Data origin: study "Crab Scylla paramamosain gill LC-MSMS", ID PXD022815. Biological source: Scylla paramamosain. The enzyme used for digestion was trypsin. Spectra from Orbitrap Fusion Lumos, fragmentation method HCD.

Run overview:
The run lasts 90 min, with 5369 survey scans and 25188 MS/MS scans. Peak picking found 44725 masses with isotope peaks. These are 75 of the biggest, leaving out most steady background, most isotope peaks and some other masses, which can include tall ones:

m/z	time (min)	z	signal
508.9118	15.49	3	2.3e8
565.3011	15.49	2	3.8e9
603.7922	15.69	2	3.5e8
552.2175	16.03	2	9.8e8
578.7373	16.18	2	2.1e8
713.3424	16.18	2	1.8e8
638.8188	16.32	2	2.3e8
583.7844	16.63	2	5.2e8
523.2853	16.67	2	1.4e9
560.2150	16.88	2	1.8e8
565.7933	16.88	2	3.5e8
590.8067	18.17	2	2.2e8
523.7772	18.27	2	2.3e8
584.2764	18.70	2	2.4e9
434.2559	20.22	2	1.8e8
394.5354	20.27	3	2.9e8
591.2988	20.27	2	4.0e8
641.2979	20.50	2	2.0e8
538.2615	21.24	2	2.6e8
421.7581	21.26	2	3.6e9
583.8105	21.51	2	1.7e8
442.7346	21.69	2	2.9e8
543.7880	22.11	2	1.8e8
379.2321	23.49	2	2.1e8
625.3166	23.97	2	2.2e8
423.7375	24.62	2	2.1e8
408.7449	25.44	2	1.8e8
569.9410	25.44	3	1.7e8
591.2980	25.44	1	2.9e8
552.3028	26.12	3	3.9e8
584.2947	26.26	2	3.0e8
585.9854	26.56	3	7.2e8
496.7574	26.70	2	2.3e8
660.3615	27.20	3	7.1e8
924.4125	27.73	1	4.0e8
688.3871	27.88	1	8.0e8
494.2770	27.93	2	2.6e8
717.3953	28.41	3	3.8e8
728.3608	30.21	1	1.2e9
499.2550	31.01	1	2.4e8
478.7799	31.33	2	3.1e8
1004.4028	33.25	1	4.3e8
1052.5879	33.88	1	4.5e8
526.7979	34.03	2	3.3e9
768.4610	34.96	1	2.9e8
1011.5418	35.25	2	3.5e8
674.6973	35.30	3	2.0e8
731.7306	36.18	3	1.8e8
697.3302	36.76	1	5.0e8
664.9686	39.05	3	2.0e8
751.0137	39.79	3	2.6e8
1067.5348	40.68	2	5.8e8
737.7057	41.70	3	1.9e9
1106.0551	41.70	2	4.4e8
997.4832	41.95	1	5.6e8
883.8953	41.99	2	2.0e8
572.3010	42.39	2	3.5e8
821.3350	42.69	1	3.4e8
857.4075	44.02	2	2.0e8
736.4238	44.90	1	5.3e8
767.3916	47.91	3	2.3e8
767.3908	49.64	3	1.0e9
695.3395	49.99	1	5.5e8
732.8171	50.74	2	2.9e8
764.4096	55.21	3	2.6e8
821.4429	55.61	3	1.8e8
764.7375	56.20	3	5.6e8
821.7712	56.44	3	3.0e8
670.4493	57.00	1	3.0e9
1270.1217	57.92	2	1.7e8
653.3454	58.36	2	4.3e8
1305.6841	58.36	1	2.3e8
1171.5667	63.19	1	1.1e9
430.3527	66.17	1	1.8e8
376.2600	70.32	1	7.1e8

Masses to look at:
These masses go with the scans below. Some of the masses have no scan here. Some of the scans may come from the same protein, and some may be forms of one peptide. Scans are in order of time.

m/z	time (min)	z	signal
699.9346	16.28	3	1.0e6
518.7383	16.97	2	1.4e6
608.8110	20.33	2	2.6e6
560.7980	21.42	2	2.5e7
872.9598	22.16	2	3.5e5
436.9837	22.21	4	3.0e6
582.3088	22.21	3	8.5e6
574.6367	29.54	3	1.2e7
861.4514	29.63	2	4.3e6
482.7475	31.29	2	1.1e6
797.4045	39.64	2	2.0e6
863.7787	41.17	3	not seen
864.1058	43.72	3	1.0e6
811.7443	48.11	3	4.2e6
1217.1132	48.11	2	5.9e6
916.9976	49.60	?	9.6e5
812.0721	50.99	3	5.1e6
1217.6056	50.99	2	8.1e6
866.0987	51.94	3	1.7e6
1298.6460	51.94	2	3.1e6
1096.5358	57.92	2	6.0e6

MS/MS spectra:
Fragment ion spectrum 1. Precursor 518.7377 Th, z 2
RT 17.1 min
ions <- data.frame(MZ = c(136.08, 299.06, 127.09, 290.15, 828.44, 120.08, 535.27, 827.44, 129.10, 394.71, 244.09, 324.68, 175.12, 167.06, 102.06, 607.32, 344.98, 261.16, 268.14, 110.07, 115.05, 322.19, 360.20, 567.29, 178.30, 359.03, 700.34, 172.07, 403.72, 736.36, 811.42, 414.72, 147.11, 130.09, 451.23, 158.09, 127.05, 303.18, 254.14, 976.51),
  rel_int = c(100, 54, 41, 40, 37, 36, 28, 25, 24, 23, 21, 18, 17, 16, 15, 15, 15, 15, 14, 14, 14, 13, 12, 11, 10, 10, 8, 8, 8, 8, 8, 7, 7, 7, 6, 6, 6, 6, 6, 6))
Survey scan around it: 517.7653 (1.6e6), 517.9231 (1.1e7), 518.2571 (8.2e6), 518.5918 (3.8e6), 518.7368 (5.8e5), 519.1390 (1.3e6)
Identified fragments:
immonium E	102.06
immonium F	120.08
y(1)-NH3	158.09
b(2)	172.07
y(1)	175.12
y(2)	322.19
y(3)	451.23
y(5)	607.32
y(6)	736.36
First choice: GNEEGVEFR 90%

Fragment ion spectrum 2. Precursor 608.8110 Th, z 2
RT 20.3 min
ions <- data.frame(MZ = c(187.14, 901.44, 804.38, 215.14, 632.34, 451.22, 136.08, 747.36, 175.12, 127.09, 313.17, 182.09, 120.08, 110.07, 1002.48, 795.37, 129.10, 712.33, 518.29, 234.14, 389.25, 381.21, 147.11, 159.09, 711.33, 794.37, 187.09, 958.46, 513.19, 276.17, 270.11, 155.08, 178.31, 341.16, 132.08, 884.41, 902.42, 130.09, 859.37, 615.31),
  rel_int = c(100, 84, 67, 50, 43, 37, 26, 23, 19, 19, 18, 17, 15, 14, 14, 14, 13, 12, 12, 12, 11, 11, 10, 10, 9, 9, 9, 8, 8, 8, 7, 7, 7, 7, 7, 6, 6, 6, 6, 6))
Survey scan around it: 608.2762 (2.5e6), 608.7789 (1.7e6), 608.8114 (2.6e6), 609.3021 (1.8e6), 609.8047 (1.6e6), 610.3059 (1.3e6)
Identified fragments:
internal PG-CO	127.09
internal PG	155.08
y(1)	175.12
a(2)	187.14
b(2)	215.14
internal PGD	270.11
y(2)	276.17
y(3)	389.25
y(8)²⁺	451.22
internal PGDNE	513.19
y(4)	518.29
y(5)-NH3	615.31
y(5)	632.34
y(6)	747.36
y(7)	804.38
y(8)-NH3	884.41
y(8)	901.44
y(9)	1002.48
First choice: TLTPGDNEITR 99%

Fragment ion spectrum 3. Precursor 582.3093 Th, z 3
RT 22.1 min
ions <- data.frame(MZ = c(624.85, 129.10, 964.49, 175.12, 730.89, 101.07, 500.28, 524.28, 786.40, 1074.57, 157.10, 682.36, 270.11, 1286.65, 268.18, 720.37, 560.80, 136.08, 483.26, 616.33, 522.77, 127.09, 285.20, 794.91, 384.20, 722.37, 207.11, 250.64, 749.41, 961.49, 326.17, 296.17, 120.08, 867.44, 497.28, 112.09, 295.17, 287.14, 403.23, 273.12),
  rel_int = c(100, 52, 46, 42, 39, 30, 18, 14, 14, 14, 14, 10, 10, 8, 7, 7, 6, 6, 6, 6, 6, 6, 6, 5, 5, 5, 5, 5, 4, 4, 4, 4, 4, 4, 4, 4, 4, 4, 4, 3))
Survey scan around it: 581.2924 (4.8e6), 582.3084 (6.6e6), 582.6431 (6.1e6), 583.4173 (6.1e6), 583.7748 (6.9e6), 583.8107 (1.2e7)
Identified fragments:
immonium Q	101.07
immonium R-NH3	112.09
immonium F	120.08
a(2)	129.10
immonium Y	136.08
b(2)	157.10
y(1)	175.12
y(4)²⁺	250.64
y(2)-NH3	273.12
internal KR	285.20
internal PLD	326.17
y(3)	403.23
y(4)-NH3	483.26
internal PDKR	497.28
y(4)	500.28
y(9)²⁺	560.80
y(10)-NH3²⁺	616.33
y(10)²⁺	624.85
y(11)²⁺	682.36
y(6)	720.37
y(12)-NH3²⁺	722.37
y(12)²⁺	730.89
y(13)-NH3²⁺	786.40
y(13)²⁺	794.91
y(7)	867.44
y(8)	964.49
First choice: GVQPDKRPFGYPLDR 99%

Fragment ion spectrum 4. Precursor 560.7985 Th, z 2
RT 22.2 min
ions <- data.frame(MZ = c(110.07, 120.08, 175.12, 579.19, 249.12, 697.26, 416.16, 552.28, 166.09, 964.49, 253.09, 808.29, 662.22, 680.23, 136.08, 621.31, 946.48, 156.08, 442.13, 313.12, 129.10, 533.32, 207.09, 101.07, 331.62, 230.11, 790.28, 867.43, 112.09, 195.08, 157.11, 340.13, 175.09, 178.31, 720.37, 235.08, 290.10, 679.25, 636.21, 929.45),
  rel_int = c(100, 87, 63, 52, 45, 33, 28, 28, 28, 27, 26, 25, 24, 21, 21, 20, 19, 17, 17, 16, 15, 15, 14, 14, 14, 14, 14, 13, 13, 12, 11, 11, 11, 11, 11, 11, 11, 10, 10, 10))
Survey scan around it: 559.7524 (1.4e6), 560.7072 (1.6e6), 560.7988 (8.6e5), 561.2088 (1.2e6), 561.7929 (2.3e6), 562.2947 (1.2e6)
Against scan 3, the neutral mass is about 624.32 Da lighter. Shared peaks include scan 3's y(1), y(6), y(7) and y(8).
Identified fragments:
immonium R-NH3	112.09
immonium F	120.08
immonium Y	136.08
y(1)-H2O	157.11
y(1)	175.12
prec-NH3²⁺	552.28
b(5)	621.31
y(6)	720.37
y(7)	867.43
b(8)-NH3	929.45
b(8)	946.48
y(8)	964.49
First choice: RPFGYPLDR 99%

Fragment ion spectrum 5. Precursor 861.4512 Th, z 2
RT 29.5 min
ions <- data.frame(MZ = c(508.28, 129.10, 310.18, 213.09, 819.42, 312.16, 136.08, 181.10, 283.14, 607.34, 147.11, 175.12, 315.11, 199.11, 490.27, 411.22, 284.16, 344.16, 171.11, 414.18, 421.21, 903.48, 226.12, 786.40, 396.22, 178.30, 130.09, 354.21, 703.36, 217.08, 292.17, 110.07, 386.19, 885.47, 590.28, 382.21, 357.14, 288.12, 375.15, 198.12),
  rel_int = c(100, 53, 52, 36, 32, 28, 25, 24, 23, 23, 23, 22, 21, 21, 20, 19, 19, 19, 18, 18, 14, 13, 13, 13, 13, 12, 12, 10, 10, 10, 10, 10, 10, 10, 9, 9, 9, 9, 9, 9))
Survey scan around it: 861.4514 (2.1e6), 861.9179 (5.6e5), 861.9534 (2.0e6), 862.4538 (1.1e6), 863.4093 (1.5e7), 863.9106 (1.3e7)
Identified fragments:
y(1)-H2O	129.10
y(1)-NH3	130.09
immonium Y	136.08
y(1)	147.11
b(2)-H2O	198.12
b(2)-NH3	199.11
internal PD	213.09
internal SE	217.08
internal SEA	288.12
y(2)-H2O	292.17
y(2)	310.18
internal VPD	312.16
internal SSEA	375.15
y(3)	411.22
y(4)-H2O	490.27
y(4)	508.28
b(6)	590.28
y(5)	607.34
b(7)	703.36
b(8)-H2O	786.40
y(7)	819.42
b(9)-H2O	885.47
b(9)	903.48
First choice: KSSEASITVPDVPTYK 99%

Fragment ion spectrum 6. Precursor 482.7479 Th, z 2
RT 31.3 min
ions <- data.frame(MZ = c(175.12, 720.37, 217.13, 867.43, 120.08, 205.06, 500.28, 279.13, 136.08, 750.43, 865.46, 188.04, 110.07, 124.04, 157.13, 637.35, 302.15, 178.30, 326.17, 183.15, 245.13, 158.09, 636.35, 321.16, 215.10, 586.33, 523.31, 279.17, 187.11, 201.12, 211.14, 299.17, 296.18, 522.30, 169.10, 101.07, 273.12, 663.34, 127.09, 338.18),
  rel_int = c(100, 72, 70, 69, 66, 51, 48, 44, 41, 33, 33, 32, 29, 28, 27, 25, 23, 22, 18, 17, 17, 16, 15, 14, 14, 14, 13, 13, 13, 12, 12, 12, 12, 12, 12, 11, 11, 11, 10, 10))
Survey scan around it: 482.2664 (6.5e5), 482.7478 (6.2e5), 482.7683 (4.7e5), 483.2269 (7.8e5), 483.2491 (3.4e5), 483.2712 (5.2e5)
Relative to scan 4, this peptide measures about 156.10 Da lighter. The peaks in common include scan 4's y(1), y(6) and y(7).
Identified fragments:
immonium F	120.08
immonium Y	136.08
y(1)-NH3	158.09
y(1)	175.12
internal PL-CO	183.15
internal PL	211.14
a(2)	217.13
b(2)	245.13
y(2)-NH3	273.12
b(3)	302.15
internal PLD	326.17
y(4)	500.28
y(5)	663.34
y(6)	720.37
y(7)	867.43
First choice: PFGYPLDR 99%

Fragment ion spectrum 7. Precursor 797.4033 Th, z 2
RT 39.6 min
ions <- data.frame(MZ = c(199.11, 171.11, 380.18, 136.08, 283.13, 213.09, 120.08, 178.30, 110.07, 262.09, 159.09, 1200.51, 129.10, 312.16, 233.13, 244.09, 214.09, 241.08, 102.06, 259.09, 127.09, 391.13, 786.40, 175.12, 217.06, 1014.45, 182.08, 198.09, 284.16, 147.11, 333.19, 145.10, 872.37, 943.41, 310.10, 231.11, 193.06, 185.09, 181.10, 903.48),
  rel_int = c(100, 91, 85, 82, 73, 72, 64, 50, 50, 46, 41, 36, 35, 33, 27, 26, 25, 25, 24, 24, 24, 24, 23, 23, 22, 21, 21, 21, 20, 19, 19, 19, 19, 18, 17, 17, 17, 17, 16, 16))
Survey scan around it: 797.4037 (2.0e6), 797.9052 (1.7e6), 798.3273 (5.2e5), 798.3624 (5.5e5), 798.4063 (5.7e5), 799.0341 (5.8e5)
Against scan 5, this peptide measures about 128.10 Da lighter. The peaks in common include scan 5's b(9). Shifted by that mass: scan 5's y(2) to 182.08 (y(1) here), y(3) to 283.13 (y(2) here), y(4) to 380.18 (y(3) here).
Identified fragments:
immonium E	102.06
immonium Y	136.08
y(1)	182.08
b(2)-NH3	199.11
y(2)	283.13
internal VPD	312.16
y(3)	380.18
b(8)-H2O	786.40
b(9)	903.48
First choice: KSSEASITVPDVPTY 75% / something else 25%

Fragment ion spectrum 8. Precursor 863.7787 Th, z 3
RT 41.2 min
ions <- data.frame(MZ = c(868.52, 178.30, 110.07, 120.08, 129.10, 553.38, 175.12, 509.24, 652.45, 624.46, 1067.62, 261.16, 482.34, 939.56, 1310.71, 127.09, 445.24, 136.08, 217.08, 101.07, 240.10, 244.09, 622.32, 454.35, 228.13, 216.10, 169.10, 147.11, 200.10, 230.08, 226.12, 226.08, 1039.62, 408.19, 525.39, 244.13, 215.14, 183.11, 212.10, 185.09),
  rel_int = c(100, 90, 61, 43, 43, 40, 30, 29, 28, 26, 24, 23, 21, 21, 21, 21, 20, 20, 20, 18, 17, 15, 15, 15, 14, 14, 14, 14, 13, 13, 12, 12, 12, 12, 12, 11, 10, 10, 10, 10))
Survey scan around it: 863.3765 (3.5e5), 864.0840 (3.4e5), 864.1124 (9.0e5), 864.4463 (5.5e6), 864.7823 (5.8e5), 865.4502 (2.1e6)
Identified fragments:
immonium Q	101.07
b(2)-NH3²⁺	127.09
y(1)-H2O	129.10
y(1)	147.11
y(2)-NH3	244.13
y(2)	261.16
y(3)	408.19
y(4)-CH4SO	445.24
a(4)	454.35
b(4)	482.34
y(4)	509.24
a(5)	525.39
b(5)	553.38
y(5)	622.32
a(6)	624.46
b(6)	652.45
b(8)	868.52
b(9)	939.56
a(10)	1039.62
b(10)	1067.62
b(12)	1310.71
First choice: RLLVAVTDAQQDVNDESIITM(+15.99)NK 99%

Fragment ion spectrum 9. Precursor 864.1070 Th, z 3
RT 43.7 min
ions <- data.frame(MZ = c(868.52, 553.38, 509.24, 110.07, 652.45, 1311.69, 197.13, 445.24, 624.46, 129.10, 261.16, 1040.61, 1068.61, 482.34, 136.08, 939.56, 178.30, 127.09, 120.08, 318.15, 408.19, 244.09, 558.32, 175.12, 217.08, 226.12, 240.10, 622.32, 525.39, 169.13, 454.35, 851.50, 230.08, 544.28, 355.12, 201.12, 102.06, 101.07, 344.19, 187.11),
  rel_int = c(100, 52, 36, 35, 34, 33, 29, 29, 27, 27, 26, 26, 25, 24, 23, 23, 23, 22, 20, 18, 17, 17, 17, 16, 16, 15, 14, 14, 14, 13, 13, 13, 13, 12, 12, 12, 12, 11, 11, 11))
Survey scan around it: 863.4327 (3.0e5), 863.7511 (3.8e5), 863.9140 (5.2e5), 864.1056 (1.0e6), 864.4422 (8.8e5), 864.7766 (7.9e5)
Identified fragments:
immonium Q	101.07
immonium E	102.06
b(2)-NH3²⁺	127.09
y(1)-H2O	129.10
internal VT	201.12
internal TD	217.08
internal ND	230.08
internal QD	244.09
y(2)	261.16
y(3)-CH4SO	344.19
y(3)	408.19
y(4)-CH4SO	445.24
a(4)	454.35
b(4)	482.34
y(4)	509.24
a(5)	525.39
b(5)	553.38
y(5)-CH4SO	558.32
y(5)	622.32
a(6)	624.46
b(6)	652.45
b(8)-NH3	851.50
b(8)	868.52
b(9)	939.56
a(10)	1040.61
b(10)	1068.61
b(12)	1311.69
First choice: RLLVAVTDAEQDVNDESIITM(+15.99)NK 99%

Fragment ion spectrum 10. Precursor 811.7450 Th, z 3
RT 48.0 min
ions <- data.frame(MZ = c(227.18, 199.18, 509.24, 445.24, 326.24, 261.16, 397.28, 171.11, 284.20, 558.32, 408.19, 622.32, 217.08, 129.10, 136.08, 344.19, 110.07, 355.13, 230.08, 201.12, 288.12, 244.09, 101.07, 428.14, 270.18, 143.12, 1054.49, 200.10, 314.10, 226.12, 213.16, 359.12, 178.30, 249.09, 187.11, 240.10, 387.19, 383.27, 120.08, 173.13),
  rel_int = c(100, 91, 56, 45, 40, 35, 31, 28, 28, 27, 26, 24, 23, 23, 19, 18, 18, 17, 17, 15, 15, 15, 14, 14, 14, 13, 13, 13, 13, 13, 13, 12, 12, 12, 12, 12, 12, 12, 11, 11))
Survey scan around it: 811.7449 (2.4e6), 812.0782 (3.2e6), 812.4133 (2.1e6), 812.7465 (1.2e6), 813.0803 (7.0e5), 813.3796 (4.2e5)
Against scan 8, the neutral mass is about 156.10 Da lighter. Shared peaks include scan 8's y(2), y(3), y(4) and y(5). Shifted by that mass: that scan's b(4) to 326.24 (b(3) here), b(5) to 397.28 (b(4) here).
Identified fragments:
immonium Q	101.07
y(1)-H2O	129.10
internal VA-CO	143.12
internal VA	171.11
internal VT-CO	173.13
a(2)	199.18
internal AQ	200.10
internal VT	201.12
internal LV	213.16
internal TD	217.08
b(2)	227.18
internal ND	230.08
internal QD	244.09
internal TM(+15.99)	249.09
y(2)	261.16
internal VAV	270.18
internal LVA	284.20
internal TDA	288.12
b(3)	326.24
y(3)-CH4SO	344.19
internal NDE	359.12
internal LVAV	383.27
internal AVTD	387.19
b(4)	397.28
y(3)	408.19
y(4)-CH4SO	445.24
y(4)	509.24
y(5)-CH4SO	558.32
y(5)	622.32
y(19)²⁺	1054.49
First choice: LLVAVTDAQQDVNDESIITM(+15.99)NK 90%

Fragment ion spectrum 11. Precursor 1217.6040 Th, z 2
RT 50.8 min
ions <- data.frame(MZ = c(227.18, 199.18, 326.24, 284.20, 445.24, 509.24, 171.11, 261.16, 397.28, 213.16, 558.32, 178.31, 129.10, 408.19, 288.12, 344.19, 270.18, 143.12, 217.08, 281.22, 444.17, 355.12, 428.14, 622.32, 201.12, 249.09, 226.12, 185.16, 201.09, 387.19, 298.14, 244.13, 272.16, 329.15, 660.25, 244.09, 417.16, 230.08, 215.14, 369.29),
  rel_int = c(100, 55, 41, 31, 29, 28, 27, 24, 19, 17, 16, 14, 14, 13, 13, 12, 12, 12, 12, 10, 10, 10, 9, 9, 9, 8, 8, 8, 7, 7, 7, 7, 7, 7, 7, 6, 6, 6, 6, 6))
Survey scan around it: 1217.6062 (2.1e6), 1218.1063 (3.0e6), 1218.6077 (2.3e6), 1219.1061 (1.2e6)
Against scan 9, the neutral mass is about 156.11 Da lighter. Recurring here: scan 9's y(2), y(3), y(4) and y(5). Moved by the same mass: scan 9's b(4) to 326.24 (b(3) here), b(5) to 397.28 (b(4) here).
Identified fragments:
y(1)-H2O	129.10
internal VA-CO	143.12
internal VA	171.11
internal LV-CO	185.16
a(2)	199.18
internal AE	201.09
internal VT	201.12
internal LV	213.16
internal IT	215.14
internal TD	217.08
b(2)	227.18
internal ND	230.08
internal QD	244.09
y(2)-NH3	244.13
internal TM(+15.99)	249.09
y(2)	261.16
internal VAV	270.18
internal AVT	272.16
internal LVA	284.20
internal TDA	288.12
b(3)	326.24
internal AEQ	329.15
y(3)-CH4SO	344.19
a(4)	369.29
internal AVTD	387.19
b(4)	397.28
y(3)	408.19
internal TDAE	417.16
internal DAEQ	444.17
y(4)-CH4SO	445.24
y(4)	509.24
y(5)-CH4SO	558.32
y(5)	622.32
First choice: LLVAVTDAEQDVNDESIITM(+15.99)NK 90%

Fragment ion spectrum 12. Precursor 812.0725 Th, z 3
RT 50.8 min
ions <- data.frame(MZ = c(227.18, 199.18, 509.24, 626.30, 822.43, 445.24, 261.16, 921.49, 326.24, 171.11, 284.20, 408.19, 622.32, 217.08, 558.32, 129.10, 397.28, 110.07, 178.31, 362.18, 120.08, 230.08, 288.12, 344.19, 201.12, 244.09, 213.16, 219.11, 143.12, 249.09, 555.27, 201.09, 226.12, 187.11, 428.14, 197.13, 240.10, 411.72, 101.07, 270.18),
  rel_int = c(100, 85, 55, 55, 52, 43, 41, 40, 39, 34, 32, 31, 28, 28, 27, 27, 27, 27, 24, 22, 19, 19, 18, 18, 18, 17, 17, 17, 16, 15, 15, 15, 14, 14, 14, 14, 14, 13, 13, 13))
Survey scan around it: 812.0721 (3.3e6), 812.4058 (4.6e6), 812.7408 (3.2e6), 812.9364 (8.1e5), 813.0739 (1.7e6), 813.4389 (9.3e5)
Same neutral mass as scan 11, in a different charge state and at about the same time. Shared peaks include that scan's b(2), b(3), b(4), y(2), y(3), y(4) and y(5).
Identified fragments:
immonium Q	101.07
y(1)-H2O	129.10
internal VA-CO	143.12
internal VA	171.11
a(2)	199.18
internal AE	201.09
internal VT	201.12
internal LV	213.16
internal TD	217.08
b(2)	227.18
internal ND	230.08
internal QD	244.09
internal TM(+15.99)	249.09
y(2)	261.16
internal VAV	270.18
internal LVA	284.20
internal TDA	288.12
b(3)	326.24
y(3)-CH4SO	344.19
b(4)	397.28
y(3)	408.19
y(4)-CH4SO	445.24
y(4)	509.24
y(5)-CH4SO	558.32
y(5)	622.32
First choice: LLVAVTDAEQDVNDESIITM(+15.99)NK 90%

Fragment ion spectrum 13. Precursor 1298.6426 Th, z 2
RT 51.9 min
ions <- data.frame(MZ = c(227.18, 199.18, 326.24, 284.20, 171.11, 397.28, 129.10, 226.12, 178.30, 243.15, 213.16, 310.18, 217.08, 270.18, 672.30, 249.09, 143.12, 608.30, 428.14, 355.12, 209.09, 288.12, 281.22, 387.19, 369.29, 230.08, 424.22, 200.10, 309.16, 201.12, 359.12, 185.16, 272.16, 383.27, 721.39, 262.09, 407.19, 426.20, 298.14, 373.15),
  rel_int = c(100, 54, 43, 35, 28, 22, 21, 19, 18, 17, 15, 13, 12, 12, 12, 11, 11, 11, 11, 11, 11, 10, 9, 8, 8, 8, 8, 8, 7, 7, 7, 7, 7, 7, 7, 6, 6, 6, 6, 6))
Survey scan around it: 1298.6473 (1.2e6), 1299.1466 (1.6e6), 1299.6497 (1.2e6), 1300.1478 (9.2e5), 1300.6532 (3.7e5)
Relative to scan 10, this peptide measures about 163.06 Da heavier. Recurring here: that scan's b(2), b(3) and b(4). Shifted by that mass: scan 10's y(2) to 424.22 (y(3) here), y(4) to 672.30 (y(5) here).
Identified fragments:
internal VA-CO	143.12
internal VA	171.11
internal LV-CO	185.16
a(2)	199.18
internal AQ	200.10
internal VT	201.12
internal LV	213.16
internal TD	217.08
b(2)	227.18
internal ND	230.08
internal NK	243.15
internal TM(+15.99)	249.09
internal M(+15.99)N	262.09
internal VAV	270.18
internal AVT	272.16
internal LVA	284.20
internal TDA	288.12
y(2)	310.18
b(3)	326.24
internal NDE	359.12
a(4)	369.29
internal LVAV	383.27
internal AVTD	387.19
b(4)	397.28
y(3)-NH3	407.19
y(3)	424.22
y(5)-CH4SO	608.30
y(5)	672.30
y(6)-CH4SO	721.39
First choice: LLVAVTDAQQDVNDESIITM(+15.99)NKY 85% / something else 15%

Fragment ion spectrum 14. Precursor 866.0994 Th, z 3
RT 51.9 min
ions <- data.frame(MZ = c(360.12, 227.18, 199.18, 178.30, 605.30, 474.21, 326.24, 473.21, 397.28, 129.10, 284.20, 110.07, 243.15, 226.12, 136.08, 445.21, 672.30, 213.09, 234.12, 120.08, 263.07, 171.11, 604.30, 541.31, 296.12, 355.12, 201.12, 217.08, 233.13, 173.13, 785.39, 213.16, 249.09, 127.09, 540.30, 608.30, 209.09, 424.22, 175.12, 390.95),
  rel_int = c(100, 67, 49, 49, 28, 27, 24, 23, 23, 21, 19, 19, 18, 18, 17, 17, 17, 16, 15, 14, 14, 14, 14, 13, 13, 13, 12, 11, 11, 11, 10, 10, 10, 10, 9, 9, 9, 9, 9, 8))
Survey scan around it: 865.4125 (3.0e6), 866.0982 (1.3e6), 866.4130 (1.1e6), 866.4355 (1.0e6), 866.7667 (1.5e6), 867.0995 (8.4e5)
Same neutral mass as scan 13, in a different charge state and at about the same time. Recurring here: scan 13's b(2), b(3), b(4), y(3) and y(5).
Identified fragments:
immonium Y	136.08
a(2)	199.18
b(2)	227.18
internal LVA	284.20
b(3)	326.24
b(4)	397.28
y(3)	424.22
y(5)-CH4SO	608.30
y(5)	672.30
y(6)	785.39
First choice: LLVAVTDAQQDVNDESIITM(+15.99)NKY 90%

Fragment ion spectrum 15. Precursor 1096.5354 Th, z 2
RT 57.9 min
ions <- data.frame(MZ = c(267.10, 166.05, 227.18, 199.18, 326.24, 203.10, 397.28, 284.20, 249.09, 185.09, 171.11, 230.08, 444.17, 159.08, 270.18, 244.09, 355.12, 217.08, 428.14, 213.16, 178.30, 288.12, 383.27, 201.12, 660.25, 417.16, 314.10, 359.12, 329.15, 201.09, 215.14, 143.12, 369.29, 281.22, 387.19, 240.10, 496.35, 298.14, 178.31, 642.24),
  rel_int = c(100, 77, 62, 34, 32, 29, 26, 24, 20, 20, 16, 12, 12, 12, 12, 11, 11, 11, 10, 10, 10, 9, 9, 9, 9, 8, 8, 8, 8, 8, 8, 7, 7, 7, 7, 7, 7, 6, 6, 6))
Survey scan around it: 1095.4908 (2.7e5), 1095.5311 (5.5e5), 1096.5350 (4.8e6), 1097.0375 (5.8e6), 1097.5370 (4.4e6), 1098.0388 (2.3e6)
Relative to scan 11, this peptide measures about 242.14 Da lighter. Recurring here: that scan's b(2), b(3) and b(4). Moved by the same mass: scan 11's y(3) to 166.05 (y(1) here), y(4) to 267.10 (y(2) here).
Identified fragments:
internal VA-CO	143.12
y(1)	166.05
internal VA	171.11
a(2)	199.18
internal AE	201.09
internal VT	201.12
y(2)-CH4SO	203.10
internal LV	213.16
internal IT	215.14
internal TD	217.08
b(2)	227.18
internal ND	230.08
internal QD	244.09
y(2)-H2O	249.09
y(2)	267.10
internal VAV	270.18
internal LVA	284.20
internal TDA	288.12
b(3)	326.24
internal AEQ	329.15
internal NDE	359.12
a(4)	369.29
internal LVAV	383.27
internal AVTD	387.19
b(4)	397.28
internal TDAE	417.16
internal DAEQ	444.17
b(5)	496.35
First choice: LLVAVTDAEQDVNDESIITM(+15.99) 85% / something else 15%

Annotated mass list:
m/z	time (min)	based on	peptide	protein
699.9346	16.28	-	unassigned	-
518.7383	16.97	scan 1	GNEEGVEFR	Cryptocyanin (A0AAW0UDB6) (or a close relative)
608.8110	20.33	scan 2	TLTPGDNEITR	Cryptocyanin (A0AAW0UDB6)
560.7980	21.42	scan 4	RPFGYPLDR	Cryptocyanin (A0AAW0UDB6)
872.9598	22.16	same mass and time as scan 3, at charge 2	GVQPDKRPFGYPLDR	Cryptocyanin (A0AAW0UDB6)
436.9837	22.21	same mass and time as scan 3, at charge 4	GVQPDKRPFGYPLDR	Cryptocyanin (A0AAW0UDB6)
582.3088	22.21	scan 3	GVQPDKRPFGYPLDR	Cryptocyanin (A0AAW0UDB6)
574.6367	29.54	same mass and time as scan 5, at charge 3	KSSEASITVPDVPTYK	Cryptocyanin (A0AAW0UDB6)
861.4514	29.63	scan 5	KSSEASITVPDVPTYK	Cryptocyanin (A0AAW0UDB6)
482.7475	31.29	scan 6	PFGYPLDR	Cryptocyanin (A0AAW0UDB6)
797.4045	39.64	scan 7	KSSEASITVPDVPTY (uncertain)	Cryptocyanin (A0AAW0UDB6), if the peptide is right
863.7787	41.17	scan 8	RLLVAVTDAQQDVNDESIITM(+15.99)NK	Cryptocyanin (A0AAW0UDB6)
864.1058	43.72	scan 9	RLLVAVTDAEQDVNDESIITM(+15.99)NK	Cryptocyanin (A0AAW0UDB6) (or a close relative)
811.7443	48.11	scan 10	LLVAVTDAQQDVNDESIITM(+15.99)NK	Cryptocyanin (A0AAW0UDB6)
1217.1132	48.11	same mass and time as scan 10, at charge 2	LLVAVTDAQQDVNDESIITM(+15.99)NK	Cryptocyanin (A0AAW0UDB6)
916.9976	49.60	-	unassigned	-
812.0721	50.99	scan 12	LLVAVTDAEQDVNDESIITM(+15.99)NK	Cryptocyanin (A0AAW0UDB6) (or a close relative)
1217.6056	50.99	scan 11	LLVAVTDAEQDVNDESIITM(+15.99)NK	Cryptocyanin (A0AAW0UDB6) (or a close relative)
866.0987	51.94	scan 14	LLVAVTDAQQDVNDESIITM(+15.99)NKY	Cryptocyanin (A0AAW0UDB6)
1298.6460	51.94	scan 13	LLVAVTDAQQDVNDESIITM(+15.99)NKY	Cryptocyanin (A0AAW0UDB6)
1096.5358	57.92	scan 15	LLVAVTDAEQDVNDESIITM(+15.99)	Cryptocyanin (A0AAW0UDB6) (or a close relative)

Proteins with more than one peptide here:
- Scans 1, 2, 3, 4, 5, 6, 8, 9, 10, 11, 12, 13, 14 and 15: 12 peptides of Cryptocyanin (O3P69_003805, A0AAW0UDB6). These scans cover residues 537-563, 593-624 and 631-645 of its 678 residues. 4 of the peptides could also come from a close relative. Scan 7 may belong here too.